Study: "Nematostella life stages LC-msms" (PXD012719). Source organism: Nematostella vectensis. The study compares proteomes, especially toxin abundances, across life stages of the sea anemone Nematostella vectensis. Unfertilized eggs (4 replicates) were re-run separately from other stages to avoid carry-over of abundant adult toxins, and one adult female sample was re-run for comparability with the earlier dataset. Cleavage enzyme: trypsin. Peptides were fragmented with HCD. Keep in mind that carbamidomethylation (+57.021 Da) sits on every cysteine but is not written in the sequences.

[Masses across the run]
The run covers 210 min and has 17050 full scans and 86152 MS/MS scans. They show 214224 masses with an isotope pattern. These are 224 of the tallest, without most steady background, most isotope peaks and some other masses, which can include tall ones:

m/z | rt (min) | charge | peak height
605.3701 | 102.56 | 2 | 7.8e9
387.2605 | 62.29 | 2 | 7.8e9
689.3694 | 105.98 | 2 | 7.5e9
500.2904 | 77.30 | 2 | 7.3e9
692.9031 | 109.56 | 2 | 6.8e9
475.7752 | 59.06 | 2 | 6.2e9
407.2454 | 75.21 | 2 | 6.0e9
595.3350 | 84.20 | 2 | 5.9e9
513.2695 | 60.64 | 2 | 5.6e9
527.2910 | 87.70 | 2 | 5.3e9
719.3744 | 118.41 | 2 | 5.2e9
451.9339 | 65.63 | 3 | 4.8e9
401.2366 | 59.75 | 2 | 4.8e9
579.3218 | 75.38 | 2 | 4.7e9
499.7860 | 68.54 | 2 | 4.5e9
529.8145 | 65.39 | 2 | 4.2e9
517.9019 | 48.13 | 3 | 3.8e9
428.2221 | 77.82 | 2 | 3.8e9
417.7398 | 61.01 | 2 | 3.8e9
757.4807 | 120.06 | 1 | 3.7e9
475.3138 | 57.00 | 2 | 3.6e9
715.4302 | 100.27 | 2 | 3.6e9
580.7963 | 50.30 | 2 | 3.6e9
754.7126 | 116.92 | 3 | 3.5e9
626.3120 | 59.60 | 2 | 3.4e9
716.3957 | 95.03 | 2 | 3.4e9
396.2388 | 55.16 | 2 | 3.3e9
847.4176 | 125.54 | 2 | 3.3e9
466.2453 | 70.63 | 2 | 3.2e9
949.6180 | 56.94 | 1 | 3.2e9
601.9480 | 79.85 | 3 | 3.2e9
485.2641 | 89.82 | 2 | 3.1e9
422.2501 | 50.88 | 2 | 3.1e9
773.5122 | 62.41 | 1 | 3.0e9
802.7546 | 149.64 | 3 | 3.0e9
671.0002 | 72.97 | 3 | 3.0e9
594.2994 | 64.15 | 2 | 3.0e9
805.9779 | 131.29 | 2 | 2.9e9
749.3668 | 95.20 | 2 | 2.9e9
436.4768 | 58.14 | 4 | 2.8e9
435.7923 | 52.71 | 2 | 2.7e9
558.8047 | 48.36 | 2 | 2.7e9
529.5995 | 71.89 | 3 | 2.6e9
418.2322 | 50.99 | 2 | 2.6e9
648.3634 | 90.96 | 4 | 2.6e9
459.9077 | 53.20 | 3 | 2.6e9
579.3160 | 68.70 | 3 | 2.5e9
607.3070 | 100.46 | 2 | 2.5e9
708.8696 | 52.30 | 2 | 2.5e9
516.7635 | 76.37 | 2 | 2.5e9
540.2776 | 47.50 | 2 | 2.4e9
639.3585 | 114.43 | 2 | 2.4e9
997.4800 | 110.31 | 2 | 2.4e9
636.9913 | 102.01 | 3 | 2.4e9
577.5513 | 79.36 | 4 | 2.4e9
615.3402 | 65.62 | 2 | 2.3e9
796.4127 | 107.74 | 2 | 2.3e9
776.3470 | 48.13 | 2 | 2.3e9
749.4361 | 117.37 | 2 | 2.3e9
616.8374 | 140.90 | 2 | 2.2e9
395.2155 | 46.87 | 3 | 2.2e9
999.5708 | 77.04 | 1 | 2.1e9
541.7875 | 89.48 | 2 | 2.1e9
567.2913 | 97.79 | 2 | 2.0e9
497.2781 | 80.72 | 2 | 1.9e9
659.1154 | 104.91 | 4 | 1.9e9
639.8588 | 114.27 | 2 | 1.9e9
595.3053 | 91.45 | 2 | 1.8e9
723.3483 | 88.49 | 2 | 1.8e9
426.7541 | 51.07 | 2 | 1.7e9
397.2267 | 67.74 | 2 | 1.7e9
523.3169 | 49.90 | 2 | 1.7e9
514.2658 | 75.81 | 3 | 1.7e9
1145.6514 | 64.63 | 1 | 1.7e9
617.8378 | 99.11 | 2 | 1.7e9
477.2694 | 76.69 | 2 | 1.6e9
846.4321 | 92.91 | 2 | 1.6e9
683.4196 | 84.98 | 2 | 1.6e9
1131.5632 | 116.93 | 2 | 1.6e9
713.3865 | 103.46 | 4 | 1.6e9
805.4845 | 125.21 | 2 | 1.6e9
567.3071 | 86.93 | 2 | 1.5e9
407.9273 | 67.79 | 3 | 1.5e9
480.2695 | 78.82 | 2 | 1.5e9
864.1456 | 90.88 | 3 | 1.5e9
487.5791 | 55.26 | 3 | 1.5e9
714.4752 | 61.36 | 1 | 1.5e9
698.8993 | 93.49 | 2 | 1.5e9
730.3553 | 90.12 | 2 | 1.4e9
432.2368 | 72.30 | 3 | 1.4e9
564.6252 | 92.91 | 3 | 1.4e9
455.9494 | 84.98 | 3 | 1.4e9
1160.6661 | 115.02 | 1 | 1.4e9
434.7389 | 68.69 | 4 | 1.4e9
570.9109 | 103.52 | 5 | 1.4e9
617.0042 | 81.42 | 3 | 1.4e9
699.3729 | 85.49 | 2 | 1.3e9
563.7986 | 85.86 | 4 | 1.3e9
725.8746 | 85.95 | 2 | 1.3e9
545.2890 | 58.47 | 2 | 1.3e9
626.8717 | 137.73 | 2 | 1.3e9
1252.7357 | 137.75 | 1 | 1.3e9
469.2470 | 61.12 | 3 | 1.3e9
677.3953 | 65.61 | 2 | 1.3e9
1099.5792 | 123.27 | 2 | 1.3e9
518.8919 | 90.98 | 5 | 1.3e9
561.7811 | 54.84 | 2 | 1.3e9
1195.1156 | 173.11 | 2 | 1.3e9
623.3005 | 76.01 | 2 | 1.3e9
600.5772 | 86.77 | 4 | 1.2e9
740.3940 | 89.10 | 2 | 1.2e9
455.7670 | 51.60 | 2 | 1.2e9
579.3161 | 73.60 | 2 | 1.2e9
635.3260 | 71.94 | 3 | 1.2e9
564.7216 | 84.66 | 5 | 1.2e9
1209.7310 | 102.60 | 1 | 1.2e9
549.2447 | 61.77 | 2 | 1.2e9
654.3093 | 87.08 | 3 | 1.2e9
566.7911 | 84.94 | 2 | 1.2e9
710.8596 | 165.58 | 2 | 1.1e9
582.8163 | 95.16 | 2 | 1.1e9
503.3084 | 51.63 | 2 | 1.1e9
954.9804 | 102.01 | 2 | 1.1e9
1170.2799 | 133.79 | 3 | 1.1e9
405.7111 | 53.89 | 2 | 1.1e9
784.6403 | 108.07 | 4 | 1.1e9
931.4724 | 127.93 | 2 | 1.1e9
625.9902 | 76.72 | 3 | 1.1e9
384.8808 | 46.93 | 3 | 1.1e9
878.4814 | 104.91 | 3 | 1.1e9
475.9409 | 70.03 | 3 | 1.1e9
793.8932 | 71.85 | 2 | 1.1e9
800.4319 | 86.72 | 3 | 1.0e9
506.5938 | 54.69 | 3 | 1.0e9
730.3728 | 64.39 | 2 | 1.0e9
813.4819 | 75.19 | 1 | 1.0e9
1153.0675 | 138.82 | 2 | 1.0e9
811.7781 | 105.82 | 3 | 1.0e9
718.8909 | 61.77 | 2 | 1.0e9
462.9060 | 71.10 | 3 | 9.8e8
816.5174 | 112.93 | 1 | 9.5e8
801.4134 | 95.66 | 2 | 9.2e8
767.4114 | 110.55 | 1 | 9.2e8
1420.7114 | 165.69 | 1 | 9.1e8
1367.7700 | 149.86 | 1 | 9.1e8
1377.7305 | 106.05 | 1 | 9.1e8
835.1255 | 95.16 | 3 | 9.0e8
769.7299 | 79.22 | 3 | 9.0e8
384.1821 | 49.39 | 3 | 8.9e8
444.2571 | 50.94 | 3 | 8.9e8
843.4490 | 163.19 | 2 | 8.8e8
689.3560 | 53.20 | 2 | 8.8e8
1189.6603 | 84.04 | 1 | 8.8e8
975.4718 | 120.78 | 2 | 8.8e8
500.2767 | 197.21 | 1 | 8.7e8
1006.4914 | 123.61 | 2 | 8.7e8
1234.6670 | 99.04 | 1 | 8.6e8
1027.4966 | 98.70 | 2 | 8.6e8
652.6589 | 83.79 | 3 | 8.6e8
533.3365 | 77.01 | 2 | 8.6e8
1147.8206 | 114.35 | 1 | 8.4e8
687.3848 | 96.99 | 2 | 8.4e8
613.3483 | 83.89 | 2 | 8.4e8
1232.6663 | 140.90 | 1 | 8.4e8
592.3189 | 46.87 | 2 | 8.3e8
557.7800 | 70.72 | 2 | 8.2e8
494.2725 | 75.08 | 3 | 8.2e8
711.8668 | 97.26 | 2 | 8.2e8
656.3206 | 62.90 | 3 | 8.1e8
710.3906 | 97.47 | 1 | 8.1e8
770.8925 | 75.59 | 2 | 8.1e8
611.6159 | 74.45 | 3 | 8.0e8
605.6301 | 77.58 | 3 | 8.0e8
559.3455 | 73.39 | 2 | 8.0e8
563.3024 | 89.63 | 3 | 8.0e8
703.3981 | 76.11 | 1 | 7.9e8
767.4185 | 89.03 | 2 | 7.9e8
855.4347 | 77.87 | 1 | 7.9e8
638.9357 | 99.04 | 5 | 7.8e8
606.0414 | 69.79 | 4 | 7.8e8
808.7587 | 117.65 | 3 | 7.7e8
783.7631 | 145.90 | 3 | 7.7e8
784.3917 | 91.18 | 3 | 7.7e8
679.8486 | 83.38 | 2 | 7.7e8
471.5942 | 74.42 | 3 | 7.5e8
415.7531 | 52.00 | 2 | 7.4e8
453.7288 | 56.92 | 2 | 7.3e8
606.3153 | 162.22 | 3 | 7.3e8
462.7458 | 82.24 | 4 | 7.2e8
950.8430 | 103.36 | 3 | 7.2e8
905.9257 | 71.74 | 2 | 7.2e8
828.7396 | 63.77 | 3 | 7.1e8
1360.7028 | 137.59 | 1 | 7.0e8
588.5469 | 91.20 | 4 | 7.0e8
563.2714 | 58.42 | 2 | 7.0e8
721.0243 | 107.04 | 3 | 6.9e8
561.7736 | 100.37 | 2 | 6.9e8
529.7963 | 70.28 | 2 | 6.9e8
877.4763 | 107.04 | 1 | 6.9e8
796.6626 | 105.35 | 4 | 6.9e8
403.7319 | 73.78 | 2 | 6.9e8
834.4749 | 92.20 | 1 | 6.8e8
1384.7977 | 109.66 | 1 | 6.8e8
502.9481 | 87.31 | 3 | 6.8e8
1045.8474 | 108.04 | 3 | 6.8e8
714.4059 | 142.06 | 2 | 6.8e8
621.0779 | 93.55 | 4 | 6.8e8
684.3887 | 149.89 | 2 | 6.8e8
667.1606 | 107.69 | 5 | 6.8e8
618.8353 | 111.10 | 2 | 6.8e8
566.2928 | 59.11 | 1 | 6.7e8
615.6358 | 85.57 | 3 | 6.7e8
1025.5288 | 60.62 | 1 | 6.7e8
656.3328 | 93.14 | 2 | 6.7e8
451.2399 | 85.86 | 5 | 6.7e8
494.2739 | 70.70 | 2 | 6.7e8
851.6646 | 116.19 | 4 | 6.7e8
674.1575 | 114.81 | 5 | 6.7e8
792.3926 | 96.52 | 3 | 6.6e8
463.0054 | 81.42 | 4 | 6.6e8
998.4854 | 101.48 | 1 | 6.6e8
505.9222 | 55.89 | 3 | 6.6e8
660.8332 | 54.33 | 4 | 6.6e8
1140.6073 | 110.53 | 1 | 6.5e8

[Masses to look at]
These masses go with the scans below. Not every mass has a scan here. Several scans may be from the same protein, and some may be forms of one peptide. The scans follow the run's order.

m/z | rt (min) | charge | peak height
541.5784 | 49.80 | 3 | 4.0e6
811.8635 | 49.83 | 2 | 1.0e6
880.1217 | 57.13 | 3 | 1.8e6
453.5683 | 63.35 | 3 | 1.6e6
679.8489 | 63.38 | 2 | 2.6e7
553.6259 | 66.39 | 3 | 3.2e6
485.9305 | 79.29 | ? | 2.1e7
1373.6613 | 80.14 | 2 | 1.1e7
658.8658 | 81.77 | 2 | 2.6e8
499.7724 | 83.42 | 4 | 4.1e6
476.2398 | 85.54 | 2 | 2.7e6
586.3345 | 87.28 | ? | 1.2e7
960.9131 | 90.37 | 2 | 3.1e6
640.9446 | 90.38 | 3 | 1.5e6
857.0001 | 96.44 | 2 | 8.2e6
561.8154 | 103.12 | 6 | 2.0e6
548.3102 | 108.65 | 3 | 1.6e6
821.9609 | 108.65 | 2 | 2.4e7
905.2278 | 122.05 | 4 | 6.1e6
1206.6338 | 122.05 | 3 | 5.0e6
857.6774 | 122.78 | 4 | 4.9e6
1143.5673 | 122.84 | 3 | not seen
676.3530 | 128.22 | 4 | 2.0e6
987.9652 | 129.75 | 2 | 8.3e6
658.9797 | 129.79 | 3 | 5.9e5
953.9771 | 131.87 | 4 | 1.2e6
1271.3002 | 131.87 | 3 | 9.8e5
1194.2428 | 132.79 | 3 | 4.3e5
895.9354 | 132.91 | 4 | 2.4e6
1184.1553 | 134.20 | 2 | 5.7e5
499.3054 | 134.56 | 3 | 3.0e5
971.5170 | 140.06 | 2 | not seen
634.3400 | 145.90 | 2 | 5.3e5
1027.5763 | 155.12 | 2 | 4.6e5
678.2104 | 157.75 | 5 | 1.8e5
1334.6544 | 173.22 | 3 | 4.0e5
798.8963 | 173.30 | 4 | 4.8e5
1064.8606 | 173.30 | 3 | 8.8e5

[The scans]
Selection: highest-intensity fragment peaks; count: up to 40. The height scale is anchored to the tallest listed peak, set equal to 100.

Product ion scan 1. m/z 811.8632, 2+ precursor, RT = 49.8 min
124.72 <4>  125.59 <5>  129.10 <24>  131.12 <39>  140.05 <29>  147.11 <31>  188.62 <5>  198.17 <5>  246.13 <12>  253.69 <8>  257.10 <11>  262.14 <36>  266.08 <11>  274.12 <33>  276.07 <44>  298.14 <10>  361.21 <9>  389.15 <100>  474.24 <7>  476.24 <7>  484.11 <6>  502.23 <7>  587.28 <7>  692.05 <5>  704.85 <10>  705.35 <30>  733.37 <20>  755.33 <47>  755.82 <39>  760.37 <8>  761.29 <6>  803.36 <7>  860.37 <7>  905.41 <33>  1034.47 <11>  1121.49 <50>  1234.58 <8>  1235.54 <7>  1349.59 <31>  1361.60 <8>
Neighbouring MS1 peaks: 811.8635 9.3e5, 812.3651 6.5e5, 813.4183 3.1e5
Sequence: ICDISEGDKEDVDK - 99%
Annotation: 389.15 = b3, 1121.49 = y10, 755.33 = y13++, 276.07 = internal-CD, 262.14 = y2, 274.12 = b2, 905.41 = y8, 1349.59 = y12, 147.11 = y1, 129.10 = y1-H2O, 733.37 = y6, 246.13 = a2, 1034.47 = y9, 361.21 = y3, 1234.58 = y11, 1361.60 = b12, 587.28 = y5-H2O, 476.24 = y4, 502.23 = b4, 474.24 = a4

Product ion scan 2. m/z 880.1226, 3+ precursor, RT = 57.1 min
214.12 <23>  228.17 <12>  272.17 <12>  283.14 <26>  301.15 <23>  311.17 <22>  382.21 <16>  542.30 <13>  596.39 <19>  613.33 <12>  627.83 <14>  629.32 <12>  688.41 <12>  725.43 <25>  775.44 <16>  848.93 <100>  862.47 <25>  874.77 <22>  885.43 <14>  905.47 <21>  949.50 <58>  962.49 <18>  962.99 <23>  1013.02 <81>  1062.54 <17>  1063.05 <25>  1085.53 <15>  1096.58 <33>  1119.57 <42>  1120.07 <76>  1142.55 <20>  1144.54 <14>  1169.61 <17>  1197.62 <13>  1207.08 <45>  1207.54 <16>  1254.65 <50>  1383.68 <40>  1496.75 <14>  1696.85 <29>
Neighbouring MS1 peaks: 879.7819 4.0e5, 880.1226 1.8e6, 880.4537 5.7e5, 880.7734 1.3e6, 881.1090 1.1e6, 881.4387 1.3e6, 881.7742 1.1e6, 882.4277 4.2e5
Sequence: no confident match

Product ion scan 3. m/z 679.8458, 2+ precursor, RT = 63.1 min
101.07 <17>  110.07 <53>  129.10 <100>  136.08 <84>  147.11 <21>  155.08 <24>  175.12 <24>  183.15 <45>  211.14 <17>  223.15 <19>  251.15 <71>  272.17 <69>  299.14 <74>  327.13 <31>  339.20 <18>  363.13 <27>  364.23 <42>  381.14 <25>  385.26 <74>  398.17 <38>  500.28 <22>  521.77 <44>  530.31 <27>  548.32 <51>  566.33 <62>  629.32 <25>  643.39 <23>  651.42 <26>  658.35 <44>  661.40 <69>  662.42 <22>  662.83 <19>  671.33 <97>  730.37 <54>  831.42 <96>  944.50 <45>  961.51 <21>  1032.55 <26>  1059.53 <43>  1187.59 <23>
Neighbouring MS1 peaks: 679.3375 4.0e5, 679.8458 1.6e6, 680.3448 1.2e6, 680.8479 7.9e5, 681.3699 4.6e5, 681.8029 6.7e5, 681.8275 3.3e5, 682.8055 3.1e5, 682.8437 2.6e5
Sequence: YYAGWADKVTGK - 90%
Annotation: 129.10 = y1-H2O, 671.33 = prec-NH3++, 136.08 = imm Y, 299.14 = a2, 398.17 = b3, 327.13 = b2, 1032.55 = y10, 961.51 = y9, 147.11 = y1

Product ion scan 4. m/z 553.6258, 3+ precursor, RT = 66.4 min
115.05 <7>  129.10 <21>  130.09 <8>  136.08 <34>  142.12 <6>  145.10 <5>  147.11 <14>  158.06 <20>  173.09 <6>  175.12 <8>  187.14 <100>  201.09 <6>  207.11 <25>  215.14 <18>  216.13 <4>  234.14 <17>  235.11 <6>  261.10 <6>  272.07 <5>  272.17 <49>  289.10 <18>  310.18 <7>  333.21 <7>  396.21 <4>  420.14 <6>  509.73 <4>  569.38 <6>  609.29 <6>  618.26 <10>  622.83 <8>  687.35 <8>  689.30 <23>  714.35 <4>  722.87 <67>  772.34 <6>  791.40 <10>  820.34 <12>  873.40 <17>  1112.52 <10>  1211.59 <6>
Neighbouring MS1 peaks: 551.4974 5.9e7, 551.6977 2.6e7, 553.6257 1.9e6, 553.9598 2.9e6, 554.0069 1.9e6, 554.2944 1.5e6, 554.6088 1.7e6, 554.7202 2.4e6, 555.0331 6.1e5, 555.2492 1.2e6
Sequence: TIAEELDRTPAEVSK - 90%
Annotation: 187.14 = a2, 722.87 = y13++, 129.10 = y1-H2O, 215.14 = b2, 234.14 = y2, 147.11 = y1, 622.83 = y11++, 687.35 = y12++, 130.09 = y1-NH3, 333.21 = y3, 173.09 = internal-AE-CO, 201.09 = internal-AE, 216.13 = y2-H2O

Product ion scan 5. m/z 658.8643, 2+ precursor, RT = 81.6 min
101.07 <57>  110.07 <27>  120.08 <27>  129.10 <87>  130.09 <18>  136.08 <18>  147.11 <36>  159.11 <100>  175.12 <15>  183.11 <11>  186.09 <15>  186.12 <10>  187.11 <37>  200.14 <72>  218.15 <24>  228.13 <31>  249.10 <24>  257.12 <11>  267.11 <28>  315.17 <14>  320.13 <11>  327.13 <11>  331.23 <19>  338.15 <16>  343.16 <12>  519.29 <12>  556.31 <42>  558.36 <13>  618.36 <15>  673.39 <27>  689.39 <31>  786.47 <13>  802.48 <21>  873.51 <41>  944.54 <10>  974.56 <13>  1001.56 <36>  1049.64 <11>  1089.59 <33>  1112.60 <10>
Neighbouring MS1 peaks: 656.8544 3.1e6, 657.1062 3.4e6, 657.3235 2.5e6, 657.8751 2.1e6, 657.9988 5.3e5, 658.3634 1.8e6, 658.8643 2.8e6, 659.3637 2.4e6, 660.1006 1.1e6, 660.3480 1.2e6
Sequence: NIDTAIAVSSGLR - 99%
Annotation: 200.14 = a2, 1089.59 = y11, 689.39 = y7, 228.13 = b2, 802.48 = y8, 618.36 = y6, 175.12 = y1, 315.17 = a3, 974.56 = y10, 343.16 = b3, 519.29 = y5
Another precursor seems to contribute: SVQGASLDNILAK, charge 2, m/z 658.36; its peaks: 147.11 = y1, 187.11 = b2, 218.15 = y2, 331.23 = y3, 558.36 = y5, 673.39 = y6, 786.47 = y7, 873.51 = y8, 944.54 = y9, 1001.56 = y10

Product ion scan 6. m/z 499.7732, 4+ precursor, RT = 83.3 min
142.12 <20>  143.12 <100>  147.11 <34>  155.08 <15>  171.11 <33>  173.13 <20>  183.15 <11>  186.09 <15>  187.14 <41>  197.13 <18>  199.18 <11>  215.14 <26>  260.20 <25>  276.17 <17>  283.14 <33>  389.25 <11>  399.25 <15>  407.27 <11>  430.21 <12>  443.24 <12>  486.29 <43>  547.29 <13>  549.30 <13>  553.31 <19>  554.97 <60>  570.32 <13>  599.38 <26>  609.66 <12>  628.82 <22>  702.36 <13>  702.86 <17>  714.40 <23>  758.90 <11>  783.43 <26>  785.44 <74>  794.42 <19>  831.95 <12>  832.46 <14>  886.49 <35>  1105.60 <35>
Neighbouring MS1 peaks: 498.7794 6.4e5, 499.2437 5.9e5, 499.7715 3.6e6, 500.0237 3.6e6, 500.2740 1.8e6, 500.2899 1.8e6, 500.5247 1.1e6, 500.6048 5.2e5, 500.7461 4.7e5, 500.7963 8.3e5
Sequence: AVYPGQFKPTISHYFIK - 99%
Annotation: 143.12 = a2, 554.97 = y14+++, 1105.60 = y9, 147.11 = y1, 283.14 = internal-PGQ, 171.11 = b2, 783.43 = y13++, 260.20 = y2, 794.42 = y6, 553.31 = y9++, 832.46 = y14++ M+1, 570.32 = y4, 831.95 = y14++, 430.21 = internal-PGQF, 407.27 = y3

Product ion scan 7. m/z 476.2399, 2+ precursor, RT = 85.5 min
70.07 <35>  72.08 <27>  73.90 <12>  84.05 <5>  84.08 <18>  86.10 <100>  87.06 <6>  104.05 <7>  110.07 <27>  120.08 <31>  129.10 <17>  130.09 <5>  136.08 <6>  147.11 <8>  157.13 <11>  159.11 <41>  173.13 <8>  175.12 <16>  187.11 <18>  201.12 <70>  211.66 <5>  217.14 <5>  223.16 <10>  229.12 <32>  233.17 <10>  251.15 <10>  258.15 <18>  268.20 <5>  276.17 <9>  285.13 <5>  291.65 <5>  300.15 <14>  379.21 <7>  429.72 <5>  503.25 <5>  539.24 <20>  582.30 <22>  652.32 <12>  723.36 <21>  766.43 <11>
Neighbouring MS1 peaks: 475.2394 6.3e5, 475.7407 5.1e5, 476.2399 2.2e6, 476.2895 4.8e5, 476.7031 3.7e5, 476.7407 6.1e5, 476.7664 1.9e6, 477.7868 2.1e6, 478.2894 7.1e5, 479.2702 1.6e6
Sequence: DLALCGFR - 99%
Annotation: 86.10 = imm L/I, 201.12 = a2, 229.12 = b2, 120.08 = imm F, 723.36 = y6, 539.24 = y4, 175.12 = y1, 300.15 = b3, 652.32 = y5, 379.21 = y3

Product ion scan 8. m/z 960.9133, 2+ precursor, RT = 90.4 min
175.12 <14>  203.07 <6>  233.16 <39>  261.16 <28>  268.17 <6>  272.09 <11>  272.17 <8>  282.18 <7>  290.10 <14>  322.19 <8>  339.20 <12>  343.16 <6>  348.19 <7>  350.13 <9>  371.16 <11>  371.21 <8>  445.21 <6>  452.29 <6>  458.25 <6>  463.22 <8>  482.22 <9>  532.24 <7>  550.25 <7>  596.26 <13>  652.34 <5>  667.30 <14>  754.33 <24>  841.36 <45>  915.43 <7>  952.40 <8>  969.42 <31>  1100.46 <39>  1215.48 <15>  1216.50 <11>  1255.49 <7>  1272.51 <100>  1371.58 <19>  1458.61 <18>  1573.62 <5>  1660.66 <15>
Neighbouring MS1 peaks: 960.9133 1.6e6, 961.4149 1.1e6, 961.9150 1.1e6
Sequence: LFSDSVGDMQSSANCFR - 99%
Annotation: 1272.51 = y11, 841.36 = y7, 1100.46 = y9, 233.16 = a2, 969.42 = y8, 261.16 = b2, 754.33 = y6, 1371.58 = y12, 1458.61 = y13, 1660.66 = y15, 1215.48 = y10, 175.12 = y1, 667.30 = y5, 290.10 = internal-SDS, 596.26 = y4, 272.09 = internal-SDS-H2O, 482.22 = y3, 350.13 = internal-FSD, 463.22 = b4, 322.19 = y2, 952.40 = b9, 550.25 = b5, 348.19 = b3, 1255.49 = y11-NH3, 532.24 = b5-H2O, 203.07 = internal-SD, 445.21 = b4-H2O, 1573.62 = y14

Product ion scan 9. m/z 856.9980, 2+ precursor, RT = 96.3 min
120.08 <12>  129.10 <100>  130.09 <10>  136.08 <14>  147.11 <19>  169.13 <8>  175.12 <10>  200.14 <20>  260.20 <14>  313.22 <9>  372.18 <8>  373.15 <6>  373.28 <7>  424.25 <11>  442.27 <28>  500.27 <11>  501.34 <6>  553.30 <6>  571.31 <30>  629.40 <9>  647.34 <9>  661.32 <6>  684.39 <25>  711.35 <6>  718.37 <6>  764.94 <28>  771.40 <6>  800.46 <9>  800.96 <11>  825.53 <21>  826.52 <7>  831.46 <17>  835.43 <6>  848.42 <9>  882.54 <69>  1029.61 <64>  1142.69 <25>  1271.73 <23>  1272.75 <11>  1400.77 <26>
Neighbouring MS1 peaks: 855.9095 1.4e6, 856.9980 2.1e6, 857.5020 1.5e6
Sequence: IAKEEIFGPVQQLIK - 99%
Annotation: 129.10 = y1-H2O, 882.54 = y8, 1029.61 = y9, 571.31 = b5, 764.94 = y13++, 442.27 = b4, 1400.77 = y12, 1142.69 = y10, 684.39 = b6, 1271.73 = y11, 825.53 = y7, 200.14 = internal-AK, 147.11 = y1, 831.46 = b7, 260.20 = y2, 120.08 = imm F, 424.25 = b4-H2O, 500.27 = internal-KEEI, 800.96 = y14++ M+1, 130.09 = y1-NH3, 313.22 = b3, 629.40 = y5, 800.46 = y14++, 372.18 = internal-EEI, 373.28 = y3, 501.34 = y4, 553.30 = b5-H2O

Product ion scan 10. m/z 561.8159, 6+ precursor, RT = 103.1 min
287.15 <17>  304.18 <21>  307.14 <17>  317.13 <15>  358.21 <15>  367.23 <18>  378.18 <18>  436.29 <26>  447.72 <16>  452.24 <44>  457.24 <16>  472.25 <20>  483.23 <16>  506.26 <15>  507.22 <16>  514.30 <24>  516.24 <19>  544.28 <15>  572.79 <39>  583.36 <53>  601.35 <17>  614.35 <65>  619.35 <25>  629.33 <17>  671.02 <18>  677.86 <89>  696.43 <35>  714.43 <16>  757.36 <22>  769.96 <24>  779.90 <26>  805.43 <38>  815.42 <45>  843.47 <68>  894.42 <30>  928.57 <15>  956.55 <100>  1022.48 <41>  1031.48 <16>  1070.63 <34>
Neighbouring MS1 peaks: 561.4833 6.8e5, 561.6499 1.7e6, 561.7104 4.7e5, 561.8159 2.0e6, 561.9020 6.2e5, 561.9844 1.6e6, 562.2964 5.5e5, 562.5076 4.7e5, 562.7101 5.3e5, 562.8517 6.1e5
Sequence: FRPLSLELPKPLFPVAGFPIIHHHIEACK with an M+2 precursor - 99%
Annotation: 956.55 = b8, 677.86 = y11++, 843.47 = b7, 583.36 = internal-PKPLF, 815.42 = y14++, 452.24 = y11+++, 572.79 = y9++, 696.43 = b12++, 894.42 = y7, 436.29 = internal-LPKP, 779.90 = y13++, 769.96 = b13++, 757.36 = y6, 304.18 = b2, 472.25 = internal-PVAGF, 516.24 = y8++, 378.18 = y3, 629.33 = y10++, 287.15 = b2-NH3, 601.35 = b5, 307.14 = y2, 447.72 = y7++, 507.22 = y4, 714.43 = b6, 1031.48 = y8, 358.21 = internal-PLF, 928.57 = a8

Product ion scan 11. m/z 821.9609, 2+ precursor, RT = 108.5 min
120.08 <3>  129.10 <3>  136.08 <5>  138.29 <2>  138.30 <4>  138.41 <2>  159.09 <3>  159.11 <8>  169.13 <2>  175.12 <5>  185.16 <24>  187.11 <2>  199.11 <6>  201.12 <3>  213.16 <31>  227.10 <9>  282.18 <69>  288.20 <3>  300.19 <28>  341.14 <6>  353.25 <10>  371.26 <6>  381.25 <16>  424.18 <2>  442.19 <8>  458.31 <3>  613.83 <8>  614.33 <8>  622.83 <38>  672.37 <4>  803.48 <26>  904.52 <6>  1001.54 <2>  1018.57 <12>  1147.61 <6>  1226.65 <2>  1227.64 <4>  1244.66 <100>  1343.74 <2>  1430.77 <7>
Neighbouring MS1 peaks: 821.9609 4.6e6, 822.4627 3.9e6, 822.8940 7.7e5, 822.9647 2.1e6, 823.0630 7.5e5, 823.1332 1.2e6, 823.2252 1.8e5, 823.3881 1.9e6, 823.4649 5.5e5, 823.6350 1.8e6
Sequence: VLSVPENTPFTAVLR - 99%
Annotation: 1244.66 = y11, 282.18 = b3-H2O, 622.83 = y11++, 213.16 = b2, 300.19 = b3, 803.48 = y7, 185.16 = a2, 381.25 = b4-H2O, 1018.57 = y9, 227.10 = internal-PE, 614.33 = y11-NH3++, 613.83 = y11-H2O++, 159.11 = internal-SV-CO, 442.19 = internal-PENT, 1430.77 = y13, 341.14 = internal-PEN, 1147.61 = y10, 199.11 = internal-TP, 904.52 = y8, 175.12 = y1, 672.37 = y12++, 1227.64 = y11-NH3, 120.08 = imm F, 201.12 = internal-LS, 288.20 = y2, 458.31 = y4, 1226.65 = y11-H2O, 187.11 = internal-SV, 1001.54 = y9-NH3, 1343.74 = y12

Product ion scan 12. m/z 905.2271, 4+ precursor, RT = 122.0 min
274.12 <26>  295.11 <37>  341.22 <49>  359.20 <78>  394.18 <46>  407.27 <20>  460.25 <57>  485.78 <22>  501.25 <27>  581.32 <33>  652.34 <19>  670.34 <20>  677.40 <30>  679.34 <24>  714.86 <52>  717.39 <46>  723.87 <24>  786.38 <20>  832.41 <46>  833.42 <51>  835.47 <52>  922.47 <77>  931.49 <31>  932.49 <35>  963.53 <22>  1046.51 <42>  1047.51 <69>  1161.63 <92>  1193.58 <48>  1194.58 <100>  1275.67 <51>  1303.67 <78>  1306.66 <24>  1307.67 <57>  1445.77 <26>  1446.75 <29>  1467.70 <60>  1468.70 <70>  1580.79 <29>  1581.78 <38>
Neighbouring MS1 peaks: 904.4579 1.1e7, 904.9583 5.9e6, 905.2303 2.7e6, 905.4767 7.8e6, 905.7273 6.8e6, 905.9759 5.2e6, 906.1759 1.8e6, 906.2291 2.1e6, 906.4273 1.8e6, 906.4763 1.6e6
Sequence: FAAEEFKVPPATSAIITNDGIGINPTQSAGNVFLK - 90%
Annotation: 1161.63 = y11, 922.47 = b8, 714.86 = b14-H2O++, 835.47 = y8, 1275.67 = y12, 341.22 = internal-GIGI, 581.32 = y11++, 677.40 = y6, 1445.77 = y14, 679.34 = b13-H2O++, 723.87 = b14++, 963.53 = y9, 407.27 = y3

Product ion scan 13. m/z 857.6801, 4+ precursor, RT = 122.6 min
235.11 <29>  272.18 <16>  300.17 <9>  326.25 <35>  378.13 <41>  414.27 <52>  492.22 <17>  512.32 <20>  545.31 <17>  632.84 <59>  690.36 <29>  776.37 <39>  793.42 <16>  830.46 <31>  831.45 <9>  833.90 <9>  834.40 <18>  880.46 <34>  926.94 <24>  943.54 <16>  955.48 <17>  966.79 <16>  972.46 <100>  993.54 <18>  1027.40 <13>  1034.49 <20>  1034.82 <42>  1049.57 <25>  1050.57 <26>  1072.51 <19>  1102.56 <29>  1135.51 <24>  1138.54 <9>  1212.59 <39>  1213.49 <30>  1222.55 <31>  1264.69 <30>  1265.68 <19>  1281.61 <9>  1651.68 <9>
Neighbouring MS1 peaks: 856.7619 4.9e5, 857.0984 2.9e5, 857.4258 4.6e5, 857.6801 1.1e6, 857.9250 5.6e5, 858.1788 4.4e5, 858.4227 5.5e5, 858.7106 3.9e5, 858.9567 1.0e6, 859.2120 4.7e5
Sequence: VLLWPQEHPFGNGVSVDGDDPSHIQWILDR with an M+1 precursor - 80%; alternatively VLLWPQEHPFGN[Deamidated]GVSVDGDDPSHIQWILDR - 5%
Deamidation and a 13C precursor both add about 1 Da.
Annotation (first sequence): 972.46 = y26+++, 632.84 = y10++, 1034.82 = y27+++ M+1, 1212.59 = y22++, 776.37 = y13++, 326.25 = b3, 830.46 = y6, 1264.69 = y10, 690.36 = y11++, 926.94 = y16++, 512.32 = b4, 1034.49 = y27+++, 834.40 = y14++ M+1, 492.22 = internal-PQEH, 943.54 = y7, 272.18 = internal-LW-CO, 833.90 = y14++, 300.17 = internal-LW

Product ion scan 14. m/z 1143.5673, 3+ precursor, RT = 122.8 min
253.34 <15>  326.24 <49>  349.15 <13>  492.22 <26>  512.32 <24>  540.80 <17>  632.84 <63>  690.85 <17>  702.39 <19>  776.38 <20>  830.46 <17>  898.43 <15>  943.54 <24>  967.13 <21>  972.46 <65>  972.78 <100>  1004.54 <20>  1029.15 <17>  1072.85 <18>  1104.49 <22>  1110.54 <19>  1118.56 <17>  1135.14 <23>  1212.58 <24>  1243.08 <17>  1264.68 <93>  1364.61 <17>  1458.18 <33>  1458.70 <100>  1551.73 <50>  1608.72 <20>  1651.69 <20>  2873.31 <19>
Sequence: VLLWPQ[Deamidated]EHPFGNGVSVDGDDPSHIQWILDR with an M+1 precursor - 70%; alternatively VLLWPQEHPFGNGVSVDGDDPSHIQWILDR with an M+2 precursor - 10%; alternatively VLLWPQEHPFGN[Deamidated]GVSVDGDDPSHIQWILDR with an M+1 precursor - 5%
Deamidation and a 13C precursor both add about 1 Da.
Annotation (first sequence): 1458.70 = y26++, 1264.68 = y10, 632.84 = y10++, 326.24 = b3, 1212.58 = y22++, 943.54 = y7, 512.32 = b4, 776.38 = y13++, 1004.54 = b8, 702.39 = y5, 830.46 = y6, 540.80 = y8++, 1243.08 = b23++

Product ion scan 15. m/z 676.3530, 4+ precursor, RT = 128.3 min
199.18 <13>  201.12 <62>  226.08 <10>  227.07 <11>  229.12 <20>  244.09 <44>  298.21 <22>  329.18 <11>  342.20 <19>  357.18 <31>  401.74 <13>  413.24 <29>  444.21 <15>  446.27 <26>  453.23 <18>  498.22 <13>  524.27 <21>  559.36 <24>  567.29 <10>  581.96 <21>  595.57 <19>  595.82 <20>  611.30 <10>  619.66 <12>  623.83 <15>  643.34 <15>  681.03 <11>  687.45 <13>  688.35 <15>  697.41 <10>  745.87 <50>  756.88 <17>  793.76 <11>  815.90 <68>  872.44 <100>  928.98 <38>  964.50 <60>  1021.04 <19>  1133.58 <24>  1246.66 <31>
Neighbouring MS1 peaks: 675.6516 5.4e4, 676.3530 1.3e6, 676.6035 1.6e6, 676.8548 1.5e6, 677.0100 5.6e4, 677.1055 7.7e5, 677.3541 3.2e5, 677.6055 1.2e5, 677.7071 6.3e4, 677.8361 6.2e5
Sequence: none found

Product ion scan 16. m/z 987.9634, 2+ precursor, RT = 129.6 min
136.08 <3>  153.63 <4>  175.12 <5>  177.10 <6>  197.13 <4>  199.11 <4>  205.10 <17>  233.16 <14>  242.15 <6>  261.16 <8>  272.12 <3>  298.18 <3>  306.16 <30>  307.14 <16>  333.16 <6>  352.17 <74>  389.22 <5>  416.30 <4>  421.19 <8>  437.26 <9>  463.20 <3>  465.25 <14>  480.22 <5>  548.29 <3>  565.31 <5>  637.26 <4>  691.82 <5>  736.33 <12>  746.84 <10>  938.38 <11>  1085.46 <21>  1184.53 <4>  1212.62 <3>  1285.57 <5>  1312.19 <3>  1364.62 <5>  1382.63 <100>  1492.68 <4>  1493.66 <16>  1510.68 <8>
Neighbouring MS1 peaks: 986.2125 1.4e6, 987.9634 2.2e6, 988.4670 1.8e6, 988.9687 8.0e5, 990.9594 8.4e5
Sequence: GFFIQPTVFSDVTDDMR - 99%
Annotation: 1382.63 = y12, 352.17 = b3, 306.16 = y2, 1085.46 = y9, 205.10 = b2, 1493.66 = y13-NH3, 233.16 = internal-FI-CO, 465.25 = b4, 736.33 = y6, 938.38 = y8, 746.84 = y13-H2O++, 437.26 = a4, 421.19 = y3, 261.16 = internal-FI, 1510.68 = y13, 177.10 = a2, 242.15 = internal-IQ, 1285.57 = y11, 1364.62 = y12-H2O, 691.82 = y12++, 389.22 = internal-FIQ, 175.12 = y1, 637.26 = y5, 1184.53 = y10, 1492.68 = y13-H2O, 199.11 = internal-PT, 298.18 = internal-PTV

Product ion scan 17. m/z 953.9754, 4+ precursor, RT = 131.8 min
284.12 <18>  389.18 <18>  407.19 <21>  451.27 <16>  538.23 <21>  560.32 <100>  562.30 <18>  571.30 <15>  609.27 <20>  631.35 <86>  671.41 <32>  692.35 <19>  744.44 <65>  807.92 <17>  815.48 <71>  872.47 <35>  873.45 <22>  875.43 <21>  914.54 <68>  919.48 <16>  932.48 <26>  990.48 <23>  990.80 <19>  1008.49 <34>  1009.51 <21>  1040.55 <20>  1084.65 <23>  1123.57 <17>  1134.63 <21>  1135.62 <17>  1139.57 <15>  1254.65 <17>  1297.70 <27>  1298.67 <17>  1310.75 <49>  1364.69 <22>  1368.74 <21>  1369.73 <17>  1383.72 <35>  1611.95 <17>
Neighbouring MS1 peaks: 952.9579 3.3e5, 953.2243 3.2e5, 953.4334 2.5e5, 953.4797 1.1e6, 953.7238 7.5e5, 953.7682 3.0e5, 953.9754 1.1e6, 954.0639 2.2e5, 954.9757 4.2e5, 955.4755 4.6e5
Sequence: VHLTPLSYETLEYASGFSSEQCPEGIVAIAGNTLR with an M+3 precursor - 90%
Annotation: 560.32 = y5, 631.35 = y6, 815.48 = y8, 914.54 = y9, 744.44 = y7, 1310.75 = y13, 1383.72 = b12, 1084.65 = y11, 1040.55 = b9, 692.35 = b12++, 562.30 = b10-H2O++, 284.12 = internal-PEG, 1254.65 = b11, 1123.57 = b10-H2O, 451.27 = b4, 571.30 = b10++

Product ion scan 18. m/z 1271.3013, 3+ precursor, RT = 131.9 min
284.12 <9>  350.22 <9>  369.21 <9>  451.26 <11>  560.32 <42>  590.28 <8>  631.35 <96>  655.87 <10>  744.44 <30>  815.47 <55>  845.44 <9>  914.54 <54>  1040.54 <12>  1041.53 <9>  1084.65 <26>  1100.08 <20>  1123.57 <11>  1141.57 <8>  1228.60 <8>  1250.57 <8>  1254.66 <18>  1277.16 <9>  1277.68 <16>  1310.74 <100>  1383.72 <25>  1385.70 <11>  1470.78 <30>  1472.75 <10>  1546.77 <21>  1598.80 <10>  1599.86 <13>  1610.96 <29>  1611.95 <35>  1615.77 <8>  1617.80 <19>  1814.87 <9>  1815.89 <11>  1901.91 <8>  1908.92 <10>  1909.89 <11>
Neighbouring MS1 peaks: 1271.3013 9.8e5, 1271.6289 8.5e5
Sequence: VHLTPLSYETLEYASGFSSEQCPEGIVAIAGNTLR with an M+2 precursor - 98%
Annotation: 1310.74 = y13, 631.35 = y6, 815.47 = y8, 914.54 = y9, 560.32 = y5, 1470.78 = y14, 744.44 = y7, 1084.65 = y11, 1383.72 = b12, 1546.77 = b13, 1617.80 = b14, 1254.66 = b11, 1040.54 = b9, 1385.70 = y26++, 451.26 = b4, 1123.57 = b10-H2O, 655.87 = y13++, 1908.92 = b17, 350.22 = b3, 284.12 = internal-PEG, 1814.87 = y17, 1250.57 = b22++, 1141.57 = b10, 1901.91 = y18, 590.28 = internal-PLSYE

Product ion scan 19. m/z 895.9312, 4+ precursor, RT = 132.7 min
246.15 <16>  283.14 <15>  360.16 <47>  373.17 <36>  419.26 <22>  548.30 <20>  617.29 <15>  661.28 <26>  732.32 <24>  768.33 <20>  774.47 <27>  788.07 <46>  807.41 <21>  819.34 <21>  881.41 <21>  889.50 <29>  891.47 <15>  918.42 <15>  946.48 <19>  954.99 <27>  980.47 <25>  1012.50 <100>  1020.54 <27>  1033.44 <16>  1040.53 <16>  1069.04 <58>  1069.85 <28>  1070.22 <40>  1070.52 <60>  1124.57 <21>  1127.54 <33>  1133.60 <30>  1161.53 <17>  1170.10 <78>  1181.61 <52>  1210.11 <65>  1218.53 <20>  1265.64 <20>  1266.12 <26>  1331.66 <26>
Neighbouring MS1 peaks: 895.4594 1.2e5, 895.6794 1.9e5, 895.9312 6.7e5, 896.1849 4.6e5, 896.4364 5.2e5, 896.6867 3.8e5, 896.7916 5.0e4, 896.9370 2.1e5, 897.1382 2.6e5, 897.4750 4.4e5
Sequence: TVGDPFDSVDQGPQIDQEQFDKIMDLIESGKK with an M+1 precursor - 98%
Annotation: 1012.50 = y17++, 1210.11 = y21++, 1069.04 = y18++, 1181.61 = y20++, 360.16 = internal-DPF, 788.07 = y20+++, 373.17 = b4, 889.50 = y8, 1069.85 = y28+++, 954.99 = y16++, 1020.54 = y9, 774.47 = y7, 661.28 = internal-PFDSVD, 1331.66 = y23++, 732.32 = b7, 419.26 = y4, 1124.57 = y19-NH3++, 819.34 = b8, 548.30 = y5, 1218.53 = b12, 1265.64 = y22-NH3++, 946.48 = y16-NH3++, 1161.53 = b11, 1033.44 = b10, 617.29 = b6, 283.14 = internal-QGP, 918.42 = b9

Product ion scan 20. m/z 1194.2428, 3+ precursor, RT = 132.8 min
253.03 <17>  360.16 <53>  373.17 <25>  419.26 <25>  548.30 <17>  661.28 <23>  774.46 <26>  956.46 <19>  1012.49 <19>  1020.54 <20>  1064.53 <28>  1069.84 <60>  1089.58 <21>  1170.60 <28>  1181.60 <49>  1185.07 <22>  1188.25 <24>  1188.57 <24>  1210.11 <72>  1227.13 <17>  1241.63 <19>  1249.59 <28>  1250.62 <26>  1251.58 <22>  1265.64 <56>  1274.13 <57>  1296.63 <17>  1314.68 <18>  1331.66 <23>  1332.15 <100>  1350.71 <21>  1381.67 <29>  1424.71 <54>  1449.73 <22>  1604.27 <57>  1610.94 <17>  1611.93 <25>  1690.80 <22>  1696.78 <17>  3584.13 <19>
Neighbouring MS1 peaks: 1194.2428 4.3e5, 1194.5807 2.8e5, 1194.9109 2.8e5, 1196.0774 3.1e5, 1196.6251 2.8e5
Sequence: TVGDPFDSVDQGPQIDQEQFDKIMDLIESGKK with an M+1 precursor - 90%
Annotation: 1332.15 = y23++ M+1, 1210.11 = y21++, 1274.13 = y22++, 1604.27 = y28++, 1265.64 = y22-NH3++, 1424.71 = y25++, 360.16 = internal-DPF, 1181.60 = y20++, 774.46 = y7, 419.26 = y4, 373.17 = b4, 1188.25 = prec-NH3+++, 661.28 = internal-PFDSVD, 1331.66 = y23++, 1020.54 = y9, 1012.49 = y17++, 548.30 = y5

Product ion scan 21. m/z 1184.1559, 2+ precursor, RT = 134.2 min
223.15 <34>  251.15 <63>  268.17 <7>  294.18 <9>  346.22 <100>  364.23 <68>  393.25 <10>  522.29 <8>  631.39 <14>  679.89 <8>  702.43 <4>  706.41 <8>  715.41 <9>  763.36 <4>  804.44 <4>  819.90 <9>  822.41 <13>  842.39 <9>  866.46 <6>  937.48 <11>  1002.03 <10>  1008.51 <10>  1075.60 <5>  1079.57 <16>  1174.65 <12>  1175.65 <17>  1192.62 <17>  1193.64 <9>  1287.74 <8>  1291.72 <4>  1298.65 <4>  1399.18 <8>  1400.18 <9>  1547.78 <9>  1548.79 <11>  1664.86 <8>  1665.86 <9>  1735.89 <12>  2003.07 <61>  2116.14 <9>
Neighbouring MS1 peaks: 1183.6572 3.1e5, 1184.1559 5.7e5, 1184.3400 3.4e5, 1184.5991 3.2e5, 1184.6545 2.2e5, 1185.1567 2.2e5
Sequence: HIIPAVASTNAVIAAACALEVFK with an M+1 precursor - 99%
Annotation: 346.22 = b3-H2O, 364.23 = b3, 251.15 = b2, 2003.07 = y20, 223.15 = a2, 1175.65 = b12 M+1, 1192.62 = y11, 1079.57 = y10, 631.39 = b6, 1174.65 = b12, 1735.89 = y17, 937.48 = y8, 1002.03 = y20++, 1008.51 = y9, 393.25 = y3, 294.18 = y2, 2116.14 = y21, 1665.86 = y16 M+1, 715.41 = b15++, 679.89 = b14++, 522.29 = y4, 1287.74 = b13, 706.41 = y6, 1664.86 = y16, 268.17 = internal-PAV, 866.46 = y7, 1075.60 = b11, 702.43 = b7, 1291.72 = y12

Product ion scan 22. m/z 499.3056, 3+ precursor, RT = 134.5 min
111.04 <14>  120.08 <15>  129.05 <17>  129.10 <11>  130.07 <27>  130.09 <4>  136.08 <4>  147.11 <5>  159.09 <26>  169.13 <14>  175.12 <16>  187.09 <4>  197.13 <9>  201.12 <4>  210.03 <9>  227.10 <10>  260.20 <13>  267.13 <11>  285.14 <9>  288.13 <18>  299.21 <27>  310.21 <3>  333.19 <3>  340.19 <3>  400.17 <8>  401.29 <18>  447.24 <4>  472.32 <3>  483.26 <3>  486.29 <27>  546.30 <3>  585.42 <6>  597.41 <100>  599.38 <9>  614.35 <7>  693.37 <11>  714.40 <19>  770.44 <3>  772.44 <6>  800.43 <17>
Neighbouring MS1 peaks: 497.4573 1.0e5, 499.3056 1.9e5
Sequence: DKGLLSWVPVLLR - 90%
Annotation: 597.41 = y5, 299.21 = y5++, 159.09 = imm W, 401.29 = y3, 800.43 = b7, 175.12 = y1, 169.13 = internal-VP-CO, 227.10 = b2-NH3, 197.13 = internal-VP, 614.35 = b6, 201.12 = internal-LS, 310.21 = internal-PVL

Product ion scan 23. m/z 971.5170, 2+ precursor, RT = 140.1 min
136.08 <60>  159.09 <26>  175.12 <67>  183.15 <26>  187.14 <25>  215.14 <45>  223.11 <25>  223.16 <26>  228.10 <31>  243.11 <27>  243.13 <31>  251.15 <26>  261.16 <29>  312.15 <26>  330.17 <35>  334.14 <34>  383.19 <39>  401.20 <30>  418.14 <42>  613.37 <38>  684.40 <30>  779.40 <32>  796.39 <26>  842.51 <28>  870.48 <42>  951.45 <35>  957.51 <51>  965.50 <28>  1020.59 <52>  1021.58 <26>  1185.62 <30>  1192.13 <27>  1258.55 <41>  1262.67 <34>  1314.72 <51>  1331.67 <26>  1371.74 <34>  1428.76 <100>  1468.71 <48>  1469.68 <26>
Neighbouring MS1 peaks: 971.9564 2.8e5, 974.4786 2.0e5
Sequence: EISAIGGPFLSWAPELVR - 90%
Annotation: 1428.76 = y13, 175.12 = y1, 957.51 = y8, 1314.72 = y11, 215.14 = a2, 870.48 = y7, 383.19 = b4-H2O, 613.37 = y5, 330.17 = b3, 1371.74 = y12, 243.13 = b2, 401.20 = b4, 684.40 = y6, 159.09 = imm W, 312.15 = b3-H2O

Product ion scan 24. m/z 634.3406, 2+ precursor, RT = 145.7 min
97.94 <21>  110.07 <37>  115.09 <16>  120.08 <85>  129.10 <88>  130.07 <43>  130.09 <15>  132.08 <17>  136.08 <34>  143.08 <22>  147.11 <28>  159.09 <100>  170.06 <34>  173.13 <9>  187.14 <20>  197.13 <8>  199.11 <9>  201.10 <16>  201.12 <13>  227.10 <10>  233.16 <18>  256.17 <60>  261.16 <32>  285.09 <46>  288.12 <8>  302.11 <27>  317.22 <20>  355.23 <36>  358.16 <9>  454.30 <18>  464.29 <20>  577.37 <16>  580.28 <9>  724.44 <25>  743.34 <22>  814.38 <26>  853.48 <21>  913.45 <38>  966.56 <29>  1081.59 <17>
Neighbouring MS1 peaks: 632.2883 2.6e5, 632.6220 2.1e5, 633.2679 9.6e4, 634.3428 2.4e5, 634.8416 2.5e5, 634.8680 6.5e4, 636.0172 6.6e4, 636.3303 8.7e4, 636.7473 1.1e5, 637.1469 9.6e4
Sequence: no confident match

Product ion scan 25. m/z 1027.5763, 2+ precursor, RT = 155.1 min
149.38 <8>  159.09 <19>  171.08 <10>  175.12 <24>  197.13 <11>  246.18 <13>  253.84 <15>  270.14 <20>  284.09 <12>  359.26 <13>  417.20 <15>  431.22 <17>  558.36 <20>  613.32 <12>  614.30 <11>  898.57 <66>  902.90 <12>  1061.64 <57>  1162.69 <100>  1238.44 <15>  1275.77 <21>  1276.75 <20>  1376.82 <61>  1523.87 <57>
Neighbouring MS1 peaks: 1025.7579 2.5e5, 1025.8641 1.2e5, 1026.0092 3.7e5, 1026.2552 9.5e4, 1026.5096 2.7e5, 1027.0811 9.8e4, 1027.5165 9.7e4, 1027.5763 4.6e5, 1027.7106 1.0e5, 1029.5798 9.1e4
Sequence: VSTELFTLTYGALVAQLVK with an M+1 precursor - 90%
Annotation: 1162.69 = y11, 898.57 = y9, 1376.82 = y13, 1523.87 = y14, 1061.64 = y10, 1275.77 = y12, 558.36 = y5, 270.14 = b3-H2O, 431.22 = internal-STEL, 417.20 = b4, 359.26 = y3, 246.18 = y2

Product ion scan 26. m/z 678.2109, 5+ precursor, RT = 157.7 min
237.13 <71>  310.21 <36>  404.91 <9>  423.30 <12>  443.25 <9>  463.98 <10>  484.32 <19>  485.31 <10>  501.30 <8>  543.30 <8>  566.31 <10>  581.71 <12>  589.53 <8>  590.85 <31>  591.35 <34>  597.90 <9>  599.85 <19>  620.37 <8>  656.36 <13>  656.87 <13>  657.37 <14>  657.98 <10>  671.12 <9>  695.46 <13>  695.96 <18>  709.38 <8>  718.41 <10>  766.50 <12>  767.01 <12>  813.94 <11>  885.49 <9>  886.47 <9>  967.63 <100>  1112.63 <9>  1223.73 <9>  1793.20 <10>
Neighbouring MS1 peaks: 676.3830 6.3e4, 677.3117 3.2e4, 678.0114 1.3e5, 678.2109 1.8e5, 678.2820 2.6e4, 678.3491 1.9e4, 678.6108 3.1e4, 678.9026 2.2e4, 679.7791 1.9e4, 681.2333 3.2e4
Sequence: HVPTTLHVLLSMLNSPLAAPVLIPVILELRK with an M+2 precursor - 55%; alternatively another sequence or form - 45%
Annotation: 967.63 = y8, 237.13 = b2, 310.21 = internal-PVL, 591.35 = b11-H2O++ M+1, 590.85 = b11-H2O++, 599.85 = b11++, 484.32 = y8++, 695.46 = y12++, 656.36 = b12-H2O++, 423.30 = internal-PVLI, 766.50 = y14++, 813.94 = b15-NH3++, 463.98 = y12+++, 885.49 = b8, 443.25 = b8++

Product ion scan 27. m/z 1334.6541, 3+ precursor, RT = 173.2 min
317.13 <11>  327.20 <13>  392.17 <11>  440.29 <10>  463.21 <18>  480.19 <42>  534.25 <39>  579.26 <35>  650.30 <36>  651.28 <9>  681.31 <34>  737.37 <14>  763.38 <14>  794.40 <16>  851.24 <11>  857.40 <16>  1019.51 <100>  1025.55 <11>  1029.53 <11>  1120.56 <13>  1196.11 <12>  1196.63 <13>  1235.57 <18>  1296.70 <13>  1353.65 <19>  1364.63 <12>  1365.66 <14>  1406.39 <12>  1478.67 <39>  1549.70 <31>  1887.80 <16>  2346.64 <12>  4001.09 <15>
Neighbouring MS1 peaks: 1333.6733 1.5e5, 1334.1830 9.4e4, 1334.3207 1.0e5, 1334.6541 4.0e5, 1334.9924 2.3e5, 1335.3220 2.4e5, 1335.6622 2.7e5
Sequence: NLVLVDELESLAPIMNCQIADLANEDTPQLFAACGR with an M+1 precursor - 85%; alternatively another sequence or form - 15%
Annotation: 1019.51 = y9, 1478.67 = y13, 534.25 = y5, 681.31 = y6, 1549.70 = y14, 463.21 = y4, 1235.57 = y11, 794.40 = y7, 1120.56 = y10, 1296.70 = b12, 327.20 = b3, 1364.63 = y12, 392.17 = y3, 1025.55 = b9, 440.29 = b4

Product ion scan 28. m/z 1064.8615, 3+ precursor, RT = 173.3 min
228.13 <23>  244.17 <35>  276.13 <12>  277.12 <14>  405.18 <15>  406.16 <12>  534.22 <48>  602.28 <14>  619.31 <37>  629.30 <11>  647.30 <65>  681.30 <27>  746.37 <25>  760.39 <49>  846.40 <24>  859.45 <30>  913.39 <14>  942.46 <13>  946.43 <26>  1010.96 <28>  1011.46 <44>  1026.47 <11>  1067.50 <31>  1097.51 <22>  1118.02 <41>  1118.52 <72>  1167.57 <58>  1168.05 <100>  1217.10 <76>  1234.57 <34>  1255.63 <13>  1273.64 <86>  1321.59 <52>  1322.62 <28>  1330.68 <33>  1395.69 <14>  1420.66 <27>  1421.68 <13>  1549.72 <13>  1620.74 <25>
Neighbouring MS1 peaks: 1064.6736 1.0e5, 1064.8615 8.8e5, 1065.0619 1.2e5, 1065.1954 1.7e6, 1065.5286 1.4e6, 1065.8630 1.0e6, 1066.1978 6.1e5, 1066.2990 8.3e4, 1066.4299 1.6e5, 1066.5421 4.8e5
Sequence: AGFEEIIVVTLEAEAAEVSHALTMYCNPK - 99%
Annotation: 1273.64 = y23++, 1217.10 = y22++, 1118.52 = y20++ M+1, 647.30 = b6, 1167.57 = y21++, 1321.59 = y11, 760.39 = b7, 534.22 = b5, 1011.46 = y18++ M+1, 1118.02 = y20++, 619.31 = a6, 244.17 = y2, 1234.57 = y10, 1067.50 = y19++, 859.45 = b8, 1010.96 = y18++, 681.30 = y5, 1420.66 = y12, 946.43 = y17++, 1620.74 = y14, 846.40 = y15++, 1097.51 = y9, 405.18 = b4, 913.39 = y7, 277.12 = internal-FE, 1549.72 = y13, 276.13 = b3, 406.16 = internal-FEE, 629.30 = b6-H2O, 1026.47 = y8

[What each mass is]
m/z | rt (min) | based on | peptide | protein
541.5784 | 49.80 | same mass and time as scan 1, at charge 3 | ICDISEGDKEDVDK | Aldehyde dehydrogenase domain-containing protein (A7RSB4)
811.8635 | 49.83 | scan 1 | ICDISEGDKEDVDK | Aldehyde dehydrogenase domain-containing protein (A7RSB4)
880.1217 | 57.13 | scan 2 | no label | -
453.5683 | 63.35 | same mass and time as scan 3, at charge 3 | YYAGWADKVTGK | Aldehyde dehydrogenase domain-containing protein (A7RSB4)
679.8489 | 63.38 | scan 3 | YYAGWADKVTGK | Aldehyde dehydrogenase domain-containing protein (A7RSB4)
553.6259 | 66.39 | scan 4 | TIAEELDRTPAEVSK | Splicing factor 3B subunit 3 (A7RHF3)
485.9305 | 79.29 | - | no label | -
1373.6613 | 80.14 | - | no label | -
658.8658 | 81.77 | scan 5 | NIDTAIAVSSGLR | Aldehyde dehydrogenase domain-containing protein (A7RSB4)
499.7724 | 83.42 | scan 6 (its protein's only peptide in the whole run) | AVYPGQFKPTISHYFIK | protein acetyllysine N-acetyltransferase (A7RIU3) (rests on one peptide)
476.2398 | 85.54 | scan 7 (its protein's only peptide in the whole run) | DLALCGFR | NEDD8-activating enzyme E1 catalytic subunit (A7S3Z1) (rests on one peptide)
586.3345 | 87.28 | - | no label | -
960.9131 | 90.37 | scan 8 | LFSDSVGDMQSSANCFR | Aldehyde dehydrogenase domain-containing protein (A7RSB4)
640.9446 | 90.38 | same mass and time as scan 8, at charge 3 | LFSDSVGDMQSSANCFR | Aldehyde dehydrogenase domain-containing protein (A7RSB4)
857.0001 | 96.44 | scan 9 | IAKEEIFGPVQQLIK | Aldehyde dehydrogenase domain-containing protein (A7RSB4)
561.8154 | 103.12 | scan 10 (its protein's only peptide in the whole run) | FRPLSLELPKPLFPVAGFPIIHHHIEACK with an M+2 precursor | Uncharacterized protein (A7RUP7) (rests on one peptide)
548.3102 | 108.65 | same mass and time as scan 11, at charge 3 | VLSVPENTPFTAVLR | Ubiquitin-fold modifier 1 (A7RN57)
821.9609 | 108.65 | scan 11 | VLSVPENTPFTAVLR | Ubiquitin-fold modifier 1 (A7RN57)
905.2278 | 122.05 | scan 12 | FAAEEFKVPPATSAIITNDGIGINPTQSAGNVFLK | Ubiquitin-fold modifier 1 (A7RN57)
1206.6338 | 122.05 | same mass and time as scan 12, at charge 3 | FAAEEFKVPPATSAIITNDGIGINPTQSAGNVFLK | Ubiquitin-fold modifier 1 (A7RN57)
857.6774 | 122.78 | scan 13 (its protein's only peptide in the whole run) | VLLWPQEHPFGNGVSVDGDDPSHIQWILDR with an M+1 precursor (uncertain) | NEDD8-activating enzyme E1 catalytic subunit (A7S3Z1) (rests on one peptide)
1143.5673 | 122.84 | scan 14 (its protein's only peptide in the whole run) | VLLWPQ[Deamidated]EHPFGNGVSVDGDDPSHIQWILDR with an M+1 precursor (uncertain) | NEDD8-activating enzyme E1 catalytic subunit (A7S3Z1) (rests on one peptide)
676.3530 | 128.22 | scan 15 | no label | -
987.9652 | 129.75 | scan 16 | GFFIQPTVFSDVTDDMR | Aldehyde dehydrogenase domain-containing protein (A7RSB4)
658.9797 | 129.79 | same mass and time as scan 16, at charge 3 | GFFIQPTVFSDVTDDMR | Aldehyde dehydrogenase domain-containing protein (A7RSB4)
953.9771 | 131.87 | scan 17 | VHLTPLSYETLEYASGFSSEQCPEGIVAIAGNTLR with an M+3 precursor | Splicing factor 3B subunit 3 (A7RHF3)
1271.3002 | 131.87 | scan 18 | VHLTPLSYETLEYASGFSSEQCPEGIVAIAGNTLR with an M+2 precursor | Splicing factor 3B subunit 3 (A7RHF3)
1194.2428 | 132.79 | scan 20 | TVGDPFDSVDQGPQIDQEQFDKIMDLIESGKK with an M+1 precursor | a variant or close relative of Aldehyde dehydrogenase domain-containing protein (A7RSB4)
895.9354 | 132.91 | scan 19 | TVGDPFDSVDQGPQIDQEQFDKIMDLIESGKK with an M+1 precursor | a variant or close relative of Aldehyde dehydrogenase domain-containing protein (A7RSB4)
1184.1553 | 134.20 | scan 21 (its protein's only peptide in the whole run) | HIIPAVASTNAVIAAACALEVFK with an M+1 precursor | NEDD8-activating enzyme E1 catalytic subunit (A7S3Z1) (rests on one peptide)
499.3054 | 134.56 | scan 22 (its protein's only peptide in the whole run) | DKGLLSWVPVLLR | CSC1-like protein 2 (A7RGG4) (rests on one peptide)
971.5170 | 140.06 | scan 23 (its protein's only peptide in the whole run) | EISAIGGPFLSWAPELVR | Tetratricopeptide repeat protein 39C (A7SJ47) (rests on one peptide)
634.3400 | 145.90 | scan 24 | no label | -
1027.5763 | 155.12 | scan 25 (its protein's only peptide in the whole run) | VSTELFTLTYGALVAQLVK with an M+1 precursor | Trafficking protein particle complex subunit (A7T063) (rests on one peptide)
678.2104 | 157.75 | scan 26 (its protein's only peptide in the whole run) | HVPTTLHVLLSMLNSPLAAPVLIPVILELRK with an M+2 precursor (uncertain) | Stalled ribosome sensor GCN1-like N-terminal domain-containing protein (A7SAH2), if the peptide is right (rests on one peptide)
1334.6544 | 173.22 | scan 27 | NLVLVDELESLAPIMNCQIADLANEDTPQLFAACGR with an M+1 precursor | Splicing factor 3B subunit 3 (A7RHF3)
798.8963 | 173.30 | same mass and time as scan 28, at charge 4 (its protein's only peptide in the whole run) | AGFEEIIVVTLEAEAAEVSHALTMYCNPK | Translation initiation factor eIF2B subunit gamma (A7S6S6) (rests on one peptide)
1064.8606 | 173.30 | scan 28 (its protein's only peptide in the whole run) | AGFEEIIVVTLEAEAAEVSHALTMYCNPK | Translation initiation factor eIF2B subunit gamma (A7S6S6) (rests on one peptide)

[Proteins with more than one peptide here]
- Scans 1, 3, 5, 8, 9, 16, 19 and 20: 7 peptides of Aldehyde dehydrogenase domain-containing protein (NEMVEDRAFT_v1g181421, A7RSB4) or of its close relatives.
- Scans 4, 17, 18 and 27: 3 peptides of Splicing factor 3B subunit 3 (NEMVEDRAFT_v1g238290, A7RHF3). These scans cover residues 394-429, 696-730 and 1146-1160 of its 1171 residues.
- Scans 7, 13, 14 and 21: 3 peptides of NEDD8-activating enzyme E1 catalytic subunit (NEMVEDRAFT_v1g103714, A7S3Z1). These scans cover residues 59-66, 228-257 and 281-303 of its 439 residues.
- Scans 11 and 12: 2 peptides of Ubiquitin-fold modifier 1 (NEMVEDRAFT_v1g87714, A7RN57). These scans cover residues 19-68 of its 86 residues.